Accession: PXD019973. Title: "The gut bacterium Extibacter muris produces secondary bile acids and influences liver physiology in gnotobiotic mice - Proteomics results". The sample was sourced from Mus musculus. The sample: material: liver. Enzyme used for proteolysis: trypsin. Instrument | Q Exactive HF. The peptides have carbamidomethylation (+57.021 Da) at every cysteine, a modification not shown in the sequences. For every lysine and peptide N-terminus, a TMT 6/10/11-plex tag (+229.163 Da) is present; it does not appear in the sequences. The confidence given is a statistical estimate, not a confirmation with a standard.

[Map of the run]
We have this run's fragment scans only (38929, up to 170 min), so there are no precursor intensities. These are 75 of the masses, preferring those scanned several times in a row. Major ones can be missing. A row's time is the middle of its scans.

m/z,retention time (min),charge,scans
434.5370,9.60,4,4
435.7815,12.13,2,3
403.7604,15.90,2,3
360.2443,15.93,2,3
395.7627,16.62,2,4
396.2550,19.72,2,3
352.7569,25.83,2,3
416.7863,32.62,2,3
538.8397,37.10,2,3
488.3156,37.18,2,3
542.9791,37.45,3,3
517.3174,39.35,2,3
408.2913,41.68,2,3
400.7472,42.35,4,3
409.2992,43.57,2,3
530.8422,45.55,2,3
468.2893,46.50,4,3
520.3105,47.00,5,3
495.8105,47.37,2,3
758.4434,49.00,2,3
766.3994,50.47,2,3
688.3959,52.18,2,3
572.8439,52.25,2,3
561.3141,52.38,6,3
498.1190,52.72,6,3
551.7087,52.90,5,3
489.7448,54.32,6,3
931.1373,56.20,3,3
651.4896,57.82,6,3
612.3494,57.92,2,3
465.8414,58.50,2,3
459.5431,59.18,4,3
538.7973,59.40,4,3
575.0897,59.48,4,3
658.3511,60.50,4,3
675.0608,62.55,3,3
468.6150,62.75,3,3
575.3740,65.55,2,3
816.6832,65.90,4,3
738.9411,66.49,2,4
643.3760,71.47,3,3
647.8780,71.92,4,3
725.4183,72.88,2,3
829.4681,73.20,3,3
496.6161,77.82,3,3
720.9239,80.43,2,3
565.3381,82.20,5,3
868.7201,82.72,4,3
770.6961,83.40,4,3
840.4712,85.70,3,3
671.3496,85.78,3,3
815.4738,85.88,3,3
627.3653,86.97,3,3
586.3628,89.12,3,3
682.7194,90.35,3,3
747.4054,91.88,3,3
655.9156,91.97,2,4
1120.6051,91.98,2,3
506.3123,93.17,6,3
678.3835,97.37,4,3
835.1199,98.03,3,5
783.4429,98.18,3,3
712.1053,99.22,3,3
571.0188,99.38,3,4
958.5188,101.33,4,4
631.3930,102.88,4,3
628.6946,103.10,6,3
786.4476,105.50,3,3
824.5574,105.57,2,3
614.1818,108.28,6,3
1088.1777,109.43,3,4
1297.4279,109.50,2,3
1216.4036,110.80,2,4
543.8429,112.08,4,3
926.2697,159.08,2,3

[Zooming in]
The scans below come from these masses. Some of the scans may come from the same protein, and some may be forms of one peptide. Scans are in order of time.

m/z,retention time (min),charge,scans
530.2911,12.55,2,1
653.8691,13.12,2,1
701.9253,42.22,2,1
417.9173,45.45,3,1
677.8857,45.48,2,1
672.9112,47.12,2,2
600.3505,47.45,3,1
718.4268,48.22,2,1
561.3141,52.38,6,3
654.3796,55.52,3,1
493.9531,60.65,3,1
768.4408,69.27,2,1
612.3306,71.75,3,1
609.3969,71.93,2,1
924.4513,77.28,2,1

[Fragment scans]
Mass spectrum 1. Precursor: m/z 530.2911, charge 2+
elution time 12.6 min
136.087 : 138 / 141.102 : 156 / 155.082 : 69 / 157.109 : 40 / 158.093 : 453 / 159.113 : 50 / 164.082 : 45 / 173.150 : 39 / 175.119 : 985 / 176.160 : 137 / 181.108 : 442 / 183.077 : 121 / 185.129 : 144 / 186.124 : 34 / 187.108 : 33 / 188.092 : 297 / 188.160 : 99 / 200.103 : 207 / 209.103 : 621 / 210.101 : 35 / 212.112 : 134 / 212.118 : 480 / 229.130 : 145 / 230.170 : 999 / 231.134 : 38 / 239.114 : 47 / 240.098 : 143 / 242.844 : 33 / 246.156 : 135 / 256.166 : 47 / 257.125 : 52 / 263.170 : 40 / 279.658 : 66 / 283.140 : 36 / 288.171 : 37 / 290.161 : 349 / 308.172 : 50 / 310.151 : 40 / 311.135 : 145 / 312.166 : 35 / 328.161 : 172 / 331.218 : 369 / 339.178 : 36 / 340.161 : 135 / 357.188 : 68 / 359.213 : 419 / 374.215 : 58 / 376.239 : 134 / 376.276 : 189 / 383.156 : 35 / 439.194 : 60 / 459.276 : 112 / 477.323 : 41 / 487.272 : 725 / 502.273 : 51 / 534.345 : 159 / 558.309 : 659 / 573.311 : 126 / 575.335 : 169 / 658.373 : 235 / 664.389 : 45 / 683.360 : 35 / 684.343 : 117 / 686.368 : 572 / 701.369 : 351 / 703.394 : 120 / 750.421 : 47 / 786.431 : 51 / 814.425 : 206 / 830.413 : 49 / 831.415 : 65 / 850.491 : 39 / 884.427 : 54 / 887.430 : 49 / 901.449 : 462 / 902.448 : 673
Explained peaks:
- y1 +R, 175.119
- y2 +A, 246.156
- y3 +Q, 374.215
- y4 +Q, 502.273
- y5 +A, 573.311
- y6 +Q, 701.369
- b1 +E, 359.213
- b2 +Q, 487.272
- b3 +A, 558.309
- b4 +Q, 686.368
- b5 +Q, 814.425
- y1-H2O, 157.109
- y1-NH3, 158.093
- y2-NH3, 229.130
- y3-NH3, 357.188
- y6-NH3, 684.343
- a1, 331.218
- a2, 459.276
- a4, 658.373
- a5, 786.431
- QAQ internal, 328.161
- whole tag, 230.170
Peptide: EQAQQAR, 0.99

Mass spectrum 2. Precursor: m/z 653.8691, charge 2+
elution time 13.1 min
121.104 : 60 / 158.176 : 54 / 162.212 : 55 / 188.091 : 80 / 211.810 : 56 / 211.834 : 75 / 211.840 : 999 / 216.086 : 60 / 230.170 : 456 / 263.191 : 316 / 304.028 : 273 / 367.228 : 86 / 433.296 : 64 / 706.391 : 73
Explained peaks:
- y2 +GK, 433.296
- y5 +TGD, 706.391
- b1 +H, 367.228
- whole tag, 230.170
Peptide: HPHTGDGK, 0.90

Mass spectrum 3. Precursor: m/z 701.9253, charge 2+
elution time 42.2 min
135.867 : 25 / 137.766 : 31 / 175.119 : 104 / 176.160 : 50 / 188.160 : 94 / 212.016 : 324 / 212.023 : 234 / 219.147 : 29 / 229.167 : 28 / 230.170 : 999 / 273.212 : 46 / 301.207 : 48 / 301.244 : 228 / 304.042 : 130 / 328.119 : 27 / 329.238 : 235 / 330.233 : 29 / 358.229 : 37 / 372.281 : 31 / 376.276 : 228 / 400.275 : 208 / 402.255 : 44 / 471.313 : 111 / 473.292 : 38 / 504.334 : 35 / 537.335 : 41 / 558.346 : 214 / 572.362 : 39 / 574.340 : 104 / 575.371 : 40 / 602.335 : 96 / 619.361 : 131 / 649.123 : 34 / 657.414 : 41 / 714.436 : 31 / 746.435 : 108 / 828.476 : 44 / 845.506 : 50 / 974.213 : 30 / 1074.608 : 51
Explained peaks:
- y1 +K, 376.276
- y2 +Q, 504.334
- y3 +A, 575.371
- y5 +GN, 746.435
- y6 +V, 845.506
- y9 +AAS, 1074.608
- b1 +V, 329.238
- b2 +A, 400.275
- b3 +A, 471.313
- b4 +S, 558.346
- b5 +V, 657.414
- b6 +G, 714.436
- b7 +N, 828.476
- a1, 301.244
- a2, 372.281
- whole tag, 230.170
Peptide: VAASVGNAQK, 0.99

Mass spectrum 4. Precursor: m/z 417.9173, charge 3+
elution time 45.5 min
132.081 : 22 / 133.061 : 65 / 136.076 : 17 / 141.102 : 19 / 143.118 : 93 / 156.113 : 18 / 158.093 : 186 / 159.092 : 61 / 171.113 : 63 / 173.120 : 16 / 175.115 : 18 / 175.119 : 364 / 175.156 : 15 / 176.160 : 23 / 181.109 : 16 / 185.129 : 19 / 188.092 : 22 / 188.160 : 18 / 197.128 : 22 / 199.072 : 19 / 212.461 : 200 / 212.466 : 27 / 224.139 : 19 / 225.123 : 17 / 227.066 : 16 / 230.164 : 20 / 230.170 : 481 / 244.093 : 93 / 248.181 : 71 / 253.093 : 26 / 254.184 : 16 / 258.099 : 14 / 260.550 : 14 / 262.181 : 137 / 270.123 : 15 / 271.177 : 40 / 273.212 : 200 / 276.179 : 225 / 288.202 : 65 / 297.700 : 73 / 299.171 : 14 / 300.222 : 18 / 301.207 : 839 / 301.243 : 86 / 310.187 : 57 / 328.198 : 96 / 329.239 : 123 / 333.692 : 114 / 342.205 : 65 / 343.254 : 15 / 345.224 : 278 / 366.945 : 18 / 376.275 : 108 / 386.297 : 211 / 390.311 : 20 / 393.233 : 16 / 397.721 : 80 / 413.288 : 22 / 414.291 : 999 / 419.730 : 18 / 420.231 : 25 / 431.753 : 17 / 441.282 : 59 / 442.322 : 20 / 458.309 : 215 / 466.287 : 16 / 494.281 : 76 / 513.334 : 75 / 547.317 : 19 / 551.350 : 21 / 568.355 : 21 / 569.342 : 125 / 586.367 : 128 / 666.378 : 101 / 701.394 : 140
Explained peaks:
- y1 +R, 175.119
- y2 +L, 288.202
- y3 +G, 345.224
- y4 +L, 458.309
- y5 +Q, 586.367
- y6 +D, 701.394
- y7²⁺ +H, 419.730
- b1 +A, 301.207
- b2 +L, 414.291
- b3 +H, 551.350
- b3²⁺, 276.179
- b4 +D, 666.378
- b4²⁺, 333.692
- b5²⁺ +Q, 397.721
- y1-NH3, 158.093
- y2-NH3, 271.177
- y3-NH3, 328.198
- y4-NH3, 441.282
- y5-NH3, 569.342
- a1, 273.212
- a2, 386.297
- LG-CO internal, 143.118
- LG internal, 171.113
- DQ internal, 244.093
- HD internal, 253.093
- QLG internal, 299.171
- whole tag, 230.170
Peptide: ALHDQLGLR, 0.99

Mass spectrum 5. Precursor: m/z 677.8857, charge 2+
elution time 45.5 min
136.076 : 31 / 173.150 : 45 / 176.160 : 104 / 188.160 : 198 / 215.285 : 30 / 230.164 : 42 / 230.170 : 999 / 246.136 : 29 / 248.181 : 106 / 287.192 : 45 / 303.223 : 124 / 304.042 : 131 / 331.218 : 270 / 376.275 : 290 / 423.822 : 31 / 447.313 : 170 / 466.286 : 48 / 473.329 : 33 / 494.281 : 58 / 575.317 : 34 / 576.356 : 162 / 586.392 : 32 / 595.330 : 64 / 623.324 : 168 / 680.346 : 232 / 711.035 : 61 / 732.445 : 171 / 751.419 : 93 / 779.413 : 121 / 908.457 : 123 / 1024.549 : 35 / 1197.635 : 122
Explained peaks:
- y1 +K, 376.275
- y2 +A, 447.313
- y3 +E, 576.356
- y7, 1024.549
- b1 +T, 331.218
- b5, 779.413
- b6 +E, 908.457
- a1, 303.223
- a3, 473.329
- a5, 751.419
- imm. Y, 136.076
- whole tag, 230.170
Peptide: TLGYDEAK, 0.98

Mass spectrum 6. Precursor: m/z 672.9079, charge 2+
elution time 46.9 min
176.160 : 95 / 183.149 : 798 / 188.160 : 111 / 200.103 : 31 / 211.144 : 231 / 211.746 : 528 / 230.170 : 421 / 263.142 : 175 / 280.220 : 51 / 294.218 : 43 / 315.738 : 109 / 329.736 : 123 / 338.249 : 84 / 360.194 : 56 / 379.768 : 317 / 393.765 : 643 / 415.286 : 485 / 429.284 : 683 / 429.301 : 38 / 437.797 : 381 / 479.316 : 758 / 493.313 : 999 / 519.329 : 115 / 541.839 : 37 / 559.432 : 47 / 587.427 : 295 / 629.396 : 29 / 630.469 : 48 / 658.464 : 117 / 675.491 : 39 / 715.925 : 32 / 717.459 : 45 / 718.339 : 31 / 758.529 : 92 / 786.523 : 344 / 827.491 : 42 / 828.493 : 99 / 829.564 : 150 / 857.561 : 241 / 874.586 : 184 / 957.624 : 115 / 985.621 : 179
Explained peaks:
- y2 +IM, 263.142
- y3 +P, 360.194
- b1 +K, 587.427
- b2 +A, 658.464
- b3 +Q, 786.523
- b4 +A, 857.561
- b4²⁺, 429.284
- b5 +Q, 985.621
- b5²⁺, 493.313
- b6²⁺ +P, 541.839
- a1, 559.432
- a2, 630.469
- a3, 758.529
- a4, 829.564
- a5, 957.624
- whole tag, 230.170
Peptide: KAQAQPIM, 0.99

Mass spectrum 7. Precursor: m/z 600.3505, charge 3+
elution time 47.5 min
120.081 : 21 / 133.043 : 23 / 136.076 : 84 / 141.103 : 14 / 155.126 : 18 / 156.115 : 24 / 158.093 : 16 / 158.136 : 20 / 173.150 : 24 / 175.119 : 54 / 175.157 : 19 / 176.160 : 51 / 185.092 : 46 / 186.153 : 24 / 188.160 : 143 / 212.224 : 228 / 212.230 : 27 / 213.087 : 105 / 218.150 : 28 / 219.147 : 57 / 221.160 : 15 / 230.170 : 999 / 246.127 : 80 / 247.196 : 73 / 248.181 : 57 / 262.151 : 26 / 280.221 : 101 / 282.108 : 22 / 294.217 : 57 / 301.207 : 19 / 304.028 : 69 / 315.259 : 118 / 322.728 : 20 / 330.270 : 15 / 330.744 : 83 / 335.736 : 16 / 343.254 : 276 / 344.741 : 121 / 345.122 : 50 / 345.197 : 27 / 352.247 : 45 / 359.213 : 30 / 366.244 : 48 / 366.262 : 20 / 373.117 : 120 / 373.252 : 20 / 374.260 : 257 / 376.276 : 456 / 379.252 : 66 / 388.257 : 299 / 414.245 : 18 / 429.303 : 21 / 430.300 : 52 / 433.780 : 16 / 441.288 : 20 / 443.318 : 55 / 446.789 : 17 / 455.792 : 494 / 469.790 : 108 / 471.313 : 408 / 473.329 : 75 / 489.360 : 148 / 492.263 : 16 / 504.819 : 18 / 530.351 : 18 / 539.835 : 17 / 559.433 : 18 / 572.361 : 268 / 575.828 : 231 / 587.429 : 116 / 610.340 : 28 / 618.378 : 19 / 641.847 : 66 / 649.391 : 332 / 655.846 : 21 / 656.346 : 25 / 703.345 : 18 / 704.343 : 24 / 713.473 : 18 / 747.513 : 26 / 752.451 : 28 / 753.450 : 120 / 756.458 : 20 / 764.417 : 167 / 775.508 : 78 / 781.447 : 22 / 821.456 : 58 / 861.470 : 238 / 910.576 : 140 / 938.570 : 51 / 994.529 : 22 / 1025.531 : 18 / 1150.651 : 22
Explained peaks:
- y1 +K, 376.276
- y2 +I, 489.360
- y3 +C, 649.391
- y4 +D, 764.417
- y5 +P, 861.470
- b1 +K, 587.429
- b1²⁺, 294.217
- b2²⁺ +T, 344.741
- b3 +S, 775.508
- b3²⁺, 388.257
- b4 +Y, 938.570
- b4²⁺, 469.790
- b6 +PD, 1150.651
- b6²⁺, 575.828
- b7²⁺ +C, 655.846
- b2-H2O²⁺, 335.736
- b3-H2O²⁺, 379.252
- a1, 559.433
- a3, 747.513
- a4, 910.576
- PDC internal, 373.117
- imm. C(cam), 133.043
- imm. Y, 136.076
- whole tag, 230.170
- b7²⁺+i, 656.346
Peptide: KTSYPDCIK, 0.99

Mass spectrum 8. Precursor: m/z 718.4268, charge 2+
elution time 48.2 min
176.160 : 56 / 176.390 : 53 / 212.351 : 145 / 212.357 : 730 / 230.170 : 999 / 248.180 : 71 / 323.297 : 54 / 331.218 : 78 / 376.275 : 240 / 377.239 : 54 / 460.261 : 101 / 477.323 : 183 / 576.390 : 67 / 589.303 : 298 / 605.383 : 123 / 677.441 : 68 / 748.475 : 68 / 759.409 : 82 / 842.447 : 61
Explained peaks:
- y1 +K, 376.275
- y2 +T, 477.323
- y3 +V, 576.390
- y4 +T, 677.441
- y5 +A, 748.475
- b1 +T, 331.218
- b2 +E, 460.261
- b3 +E, 589.303
- b5 +VA, 759.409
- b6-H2O, 842.447
- whole tag, 230.170
Peptide: TEEVATVTK, 0.99

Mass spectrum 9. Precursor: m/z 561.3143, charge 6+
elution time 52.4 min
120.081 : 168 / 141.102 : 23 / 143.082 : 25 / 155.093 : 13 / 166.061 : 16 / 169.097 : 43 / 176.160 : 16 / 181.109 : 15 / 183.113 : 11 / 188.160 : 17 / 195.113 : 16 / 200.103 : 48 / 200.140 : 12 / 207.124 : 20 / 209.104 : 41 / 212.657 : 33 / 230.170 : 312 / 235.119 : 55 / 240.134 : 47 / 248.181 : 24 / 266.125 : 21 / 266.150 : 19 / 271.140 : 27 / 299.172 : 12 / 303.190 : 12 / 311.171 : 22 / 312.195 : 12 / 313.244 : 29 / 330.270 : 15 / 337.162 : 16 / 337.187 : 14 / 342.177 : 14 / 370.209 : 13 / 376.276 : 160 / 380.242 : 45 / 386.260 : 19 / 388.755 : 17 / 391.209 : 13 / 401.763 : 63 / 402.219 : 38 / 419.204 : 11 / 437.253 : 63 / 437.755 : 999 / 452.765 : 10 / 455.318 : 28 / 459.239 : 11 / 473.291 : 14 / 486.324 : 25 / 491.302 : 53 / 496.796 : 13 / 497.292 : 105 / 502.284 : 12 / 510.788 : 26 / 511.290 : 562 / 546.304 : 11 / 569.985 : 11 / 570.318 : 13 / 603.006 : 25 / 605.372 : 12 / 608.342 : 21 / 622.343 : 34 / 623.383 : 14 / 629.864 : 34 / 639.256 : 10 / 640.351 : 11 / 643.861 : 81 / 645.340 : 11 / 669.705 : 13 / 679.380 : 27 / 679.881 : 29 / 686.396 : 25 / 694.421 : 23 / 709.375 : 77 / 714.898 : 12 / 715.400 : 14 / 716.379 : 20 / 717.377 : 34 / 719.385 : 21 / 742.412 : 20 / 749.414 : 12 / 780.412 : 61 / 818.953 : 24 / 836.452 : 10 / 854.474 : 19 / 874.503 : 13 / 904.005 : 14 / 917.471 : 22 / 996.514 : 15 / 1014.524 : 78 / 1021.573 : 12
Explained peaks:
- y1 +K, 376.276
- y2 +D, 491.302
- y3 +M, 622.343
- y4 +S, 709.375
- y5 +A, 780.412
- y6 +H, 917.471
- y6²⁺, 459.239
- y7 +P, 1014.524
- y8²⁺ +K, 686.396
- y10²⁺ +HQ, 818.953
- y10³⁺, 546.304
- y11²⁺ +A, 854.474
- y11³⁺, 569.985
- y12²⁺ +V, 904.005
- y12³⁺, 603.006
- b2 +GD, 402.219
- b3²⁺ +K, 380.242
- b4 +D, 874.503
- b4²⁺, 437.755
- b5 +F, 1021.573
- b5²⁺, 511.290
- b7²⁺ +PP, 608.342
- b8²⁺ +A, 643.861
- b9²⁺ +A, 679.380
- b10²⁺ +A, 714.898
- y2-H2O, 473.291
- b5-H2O²⁺, 502.284
- PA-CO internal, 141.102
- AA internal, 143.082
- PA internal, 169.097
- AH-CO internal, 181.109
- PP internal, 195.113
- AQ internal, 200.103
- PH-CO internal, 207.124
- AH internal, 209.104
- PH internal, 235.119
- PAA internal, 240.134
- HQ internal, 266.125
- PPA internal, 266.150
- AAQ internal, 271.140
- AQV internal, 299.172
- PAAA internal, 311.171
- AHQ internal, 337.162
- PPAA internal, 337.187
- AAAQ internal, 342.177
- AAQV internal, 370.209
- KP internal, 455.318
- QK internal, 486.324
- HQK internal, 623.383
- PHASMD internal, 639.256
- AHQK internal, 694.421
- imm. F, 120.081
- whole tag, 230.170
- y11³⁺+i, 570.318
- b9²⁺+i, 679.881
- b10²⁺+i, 715.400
Peptide: GDKDFPPAAAQVAHQKPHASMDK, 0.99

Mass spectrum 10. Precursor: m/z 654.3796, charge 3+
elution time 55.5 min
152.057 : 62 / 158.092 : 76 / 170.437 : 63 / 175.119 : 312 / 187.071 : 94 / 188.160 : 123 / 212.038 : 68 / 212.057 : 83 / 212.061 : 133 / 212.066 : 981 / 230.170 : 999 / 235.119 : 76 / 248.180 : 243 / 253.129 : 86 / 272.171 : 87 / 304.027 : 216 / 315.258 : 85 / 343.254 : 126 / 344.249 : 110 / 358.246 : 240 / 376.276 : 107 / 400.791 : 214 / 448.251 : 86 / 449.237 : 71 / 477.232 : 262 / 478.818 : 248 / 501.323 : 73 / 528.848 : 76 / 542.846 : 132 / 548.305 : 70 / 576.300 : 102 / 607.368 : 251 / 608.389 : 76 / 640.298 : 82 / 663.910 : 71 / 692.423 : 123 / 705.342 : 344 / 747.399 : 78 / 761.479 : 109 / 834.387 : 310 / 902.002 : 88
Explained peaks:
- y1 +R, 175.119
- y4 +VSS, 448.251
- y7 +LGE, 747.399
- b2²⁺ +KQ, 358.246
- b4²⁺ +LQ, 478.818
- b5²⁺ +Q, 542.846
- b6²⁺ +E, 607.368
- b7²⁺ +L, 663.910
- b8²⁺ +G, 692.423
- y1-NH3, 158.092
- whole tag, 230.170
Peptide: KQLQQELGEVSSR picked at isotope +1, 0.99

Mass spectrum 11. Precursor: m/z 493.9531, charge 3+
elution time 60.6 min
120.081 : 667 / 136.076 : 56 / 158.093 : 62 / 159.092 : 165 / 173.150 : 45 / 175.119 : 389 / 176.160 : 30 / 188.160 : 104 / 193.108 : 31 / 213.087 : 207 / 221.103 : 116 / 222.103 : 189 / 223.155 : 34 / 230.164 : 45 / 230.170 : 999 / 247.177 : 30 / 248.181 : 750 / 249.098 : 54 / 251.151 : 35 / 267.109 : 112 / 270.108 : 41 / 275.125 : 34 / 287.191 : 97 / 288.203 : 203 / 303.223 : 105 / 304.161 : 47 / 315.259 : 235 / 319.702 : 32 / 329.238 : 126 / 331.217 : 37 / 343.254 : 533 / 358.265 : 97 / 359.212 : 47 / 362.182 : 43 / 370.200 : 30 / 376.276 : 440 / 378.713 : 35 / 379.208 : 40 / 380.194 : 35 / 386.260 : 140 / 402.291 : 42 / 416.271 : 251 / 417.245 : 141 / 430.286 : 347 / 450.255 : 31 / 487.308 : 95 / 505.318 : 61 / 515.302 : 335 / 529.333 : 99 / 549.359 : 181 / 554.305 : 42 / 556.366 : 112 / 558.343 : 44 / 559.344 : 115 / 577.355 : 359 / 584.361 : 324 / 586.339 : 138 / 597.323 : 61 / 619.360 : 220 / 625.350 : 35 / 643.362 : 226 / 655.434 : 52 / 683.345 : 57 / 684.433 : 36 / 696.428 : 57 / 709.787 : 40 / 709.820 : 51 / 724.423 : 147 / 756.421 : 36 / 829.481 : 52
Explained peaks:
- y1 +K, 376.276
- y2 +E, 505.318
- y3 +N, 619.360
- y4 +H, 756.421
- y4²⁺, 378.713
- b1 +I, 343.254
- b2 +S, 430.286
- b3 +F, 577.355
- b4 +F, 724.423
- y1-H2O, 358.265
- y2-H2O, 487.308
- y4-NH3²⁺, 370.200
- b3-H2O, 559.344
- a1, 315.259
- a2, 402.291
- a3, 549.359
- a4, 696.428
- imm. F, 120.081
- whole tag, 230.170
Peptide: ISFFHNEK, 0.90

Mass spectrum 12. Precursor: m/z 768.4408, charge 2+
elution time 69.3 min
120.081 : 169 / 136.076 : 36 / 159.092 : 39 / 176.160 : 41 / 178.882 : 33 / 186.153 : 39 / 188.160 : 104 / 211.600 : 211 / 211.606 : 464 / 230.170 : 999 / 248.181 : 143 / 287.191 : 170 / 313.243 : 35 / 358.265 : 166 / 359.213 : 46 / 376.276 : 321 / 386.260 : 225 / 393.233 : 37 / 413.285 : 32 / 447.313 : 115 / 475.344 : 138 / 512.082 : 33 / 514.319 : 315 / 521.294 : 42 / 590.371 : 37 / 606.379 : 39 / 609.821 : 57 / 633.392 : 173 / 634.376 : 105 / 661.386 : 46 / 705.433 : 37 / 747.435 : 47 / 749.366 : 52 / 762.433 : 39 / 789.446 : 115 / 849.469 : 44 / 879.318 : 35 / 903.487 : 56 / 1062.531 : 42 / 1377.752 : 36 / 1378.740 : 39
Explained peaks:
- y1 +K, 376.276
- y2 +A, 447.313
- y3 +W, 633.392
- y4 +N, 747.435
- b1 +G, 287.191
- b2 +V, 386.260
- b3 +Q, 514.319
- b4 +F, 661.386
- b5 +Q, 789.446
- b6 +N, 903.487
- a2, 358.265
- imm. F, 120.081
- imm. W, 159.092
- whole tag, 230.170
Peptide: GVQFQNWAK, 0.99

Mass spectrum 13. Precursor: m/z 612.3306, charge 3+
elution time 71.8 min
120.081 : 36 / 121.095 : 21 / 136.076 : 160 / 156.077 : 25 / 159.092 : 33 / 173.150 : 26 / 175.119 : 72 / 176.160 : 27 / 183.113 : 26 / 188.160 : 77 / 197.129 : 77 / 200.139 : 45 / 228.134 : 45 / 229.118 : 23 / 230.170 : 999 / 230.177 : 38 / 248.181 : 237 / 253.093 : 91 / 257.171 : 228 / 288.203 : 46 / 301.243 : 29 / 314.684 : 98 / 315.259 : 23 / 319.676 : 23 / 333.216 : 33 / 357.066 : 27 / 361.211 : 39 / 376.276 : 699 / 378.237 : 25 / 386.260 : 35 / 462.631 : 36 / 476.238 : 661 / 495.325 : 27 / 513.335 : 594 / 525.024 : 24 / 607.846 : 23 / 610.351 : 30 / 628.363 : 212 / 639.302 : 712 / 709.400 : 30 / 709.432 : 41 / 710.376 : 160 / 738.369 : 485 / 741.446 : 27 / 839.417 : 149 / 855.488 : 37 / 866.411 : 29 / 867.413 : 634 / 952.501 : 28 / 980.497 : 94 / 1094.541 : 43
Explained peaks:
- y1 +K, 376.276
- y2 +H, 513.335
- y2²⁺, 257.171
- y3 +D, 628.363
- y3²⁺, 314.684
- y4 +I, 741.446
- y5 +N, 855.488
- b1 +M, 361.211
- b2 +D, 476.238
- b3 +Y, 639.302
- b4 +V, 738.369
- b5 +E, 867.413
- b6 +I, 980.497
- b7 +N, 1094.541
- y2-H2O, 495.325
- y3-H2O, 610.351
- a1, 333.216
- a4, 710.376
- a5, 839.417
- a6, 952.501
- IN-CO internal, 200.139
- IN internal, 228.134
- VE internal, 229.118
- DH internal, 253.093
- imm. Y, 136.076
- whole tag, 230.170
Peptide: MDYVEINIDHK, 0.99

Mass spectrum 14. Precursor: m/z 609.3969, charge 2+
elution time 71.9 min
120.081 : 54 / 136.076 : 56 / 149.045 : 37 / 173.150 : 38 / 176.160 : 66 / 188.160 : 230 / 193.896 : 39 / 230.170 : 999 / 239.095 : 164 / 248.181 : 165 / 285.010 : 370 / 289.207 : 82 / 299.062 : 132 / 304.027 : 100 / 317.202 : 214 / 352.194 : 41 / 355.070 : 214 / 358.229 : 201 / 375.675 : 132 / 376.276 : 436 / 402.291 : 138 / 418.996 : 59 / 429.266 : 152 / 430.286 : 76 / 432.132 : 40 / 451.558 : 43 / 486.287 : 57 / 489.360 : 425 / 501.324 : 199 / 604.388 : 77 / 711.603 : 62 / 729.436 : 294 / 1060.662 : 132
Explained peaks:
- y1 +K, 376.276
- y2 +L, 489.360
- y3 +D, 604.388
- b1 +S, 317.202
- b2 +L, 430.286
- b3 +A, 501.324
- b5 +LD, 729.436
- a1, 289.207
- a2, 402.291
- whole tag, 230.170
Peptide: SLALDLK, 0.98

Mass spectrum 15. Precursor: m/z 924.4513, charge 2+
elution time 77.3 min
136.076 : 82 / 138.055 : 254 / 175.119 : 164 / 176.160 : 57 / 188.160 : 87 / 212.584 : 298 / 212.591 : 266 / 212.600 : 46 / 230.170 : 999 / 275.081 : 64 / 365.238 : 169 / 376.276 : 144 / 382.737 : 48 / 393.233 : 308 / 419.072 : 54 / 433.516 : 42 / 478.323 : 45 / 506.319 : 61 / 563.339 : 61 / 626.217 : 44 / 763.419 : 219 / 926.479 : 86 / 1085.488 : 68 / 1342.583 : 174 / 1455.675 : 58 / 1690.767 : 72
Explained peaks:
- y1 +R, 175.119
- y9, 1085.488
- y12 +GAE, 1342.583
- y13 +L, 1455.675
- b1 +Y, 393.233
- b2 +L, 506.319
- b3 +G, 563.339
- b5 +AE, 763.419
- b6 +Y, 926.479
- a1, 365.238
- a2, 478.323
- imm. Y, 136.076
- whole tag, 230.170
Peptide: YLGAEYMQSVGNMR, 0.90

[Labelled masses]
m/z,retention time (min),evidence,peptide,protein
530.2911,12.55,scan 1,EQAQQAR,Plin3 (or a close relative)
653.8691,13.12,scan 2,HPHTGDGK,Dap
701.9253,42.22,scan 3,VAASVGNAQK,Pdlim1
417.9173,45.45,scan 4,ALHDQLGLR,Slc27a2
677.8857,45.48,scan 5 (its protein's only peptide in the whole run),TLGYDEAK,Espn (rests on one peptide)
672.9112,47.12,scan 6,KAQAQPIM,Atp5pb
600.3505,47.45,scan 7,KTSYPDCIK,Tf
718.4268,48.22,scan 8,TEEVATVTK,Epb41
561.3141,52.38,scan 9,GDKDFPPAAAQVAHQKPHASMDK,Dap
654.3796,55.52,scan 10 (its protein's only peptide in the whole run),KQLQQELGEVSSR picked at isotope +1,Apoa5 (rests on one peptide)
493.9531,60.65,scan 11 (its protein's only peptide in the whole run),ISFFHNEK,Fcgr2 (or a close relative) (rests on one peptide)
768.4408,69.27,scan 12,GVQFQNWAK,Gulo
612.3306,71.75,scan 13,MDYVEINIDHK,Hdlbp
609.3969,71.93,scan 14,SLALDLK,Amacr (or a close relative)
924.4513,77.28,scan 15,YLGAEYMQSVGNMR,Tf

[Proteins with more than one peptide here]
- Scans 2 and 9: 2 peptides of Death-associated protein 1 (Dap, Q91XC8). These scans cover residues 30-37 and 66-88 of its 102 residues.
- Scans 7 and 15: 2 peptides of Serotransferrin (Tf, Q921I1). These scans cover residues 61-69 and 668-681 of its 697 residues.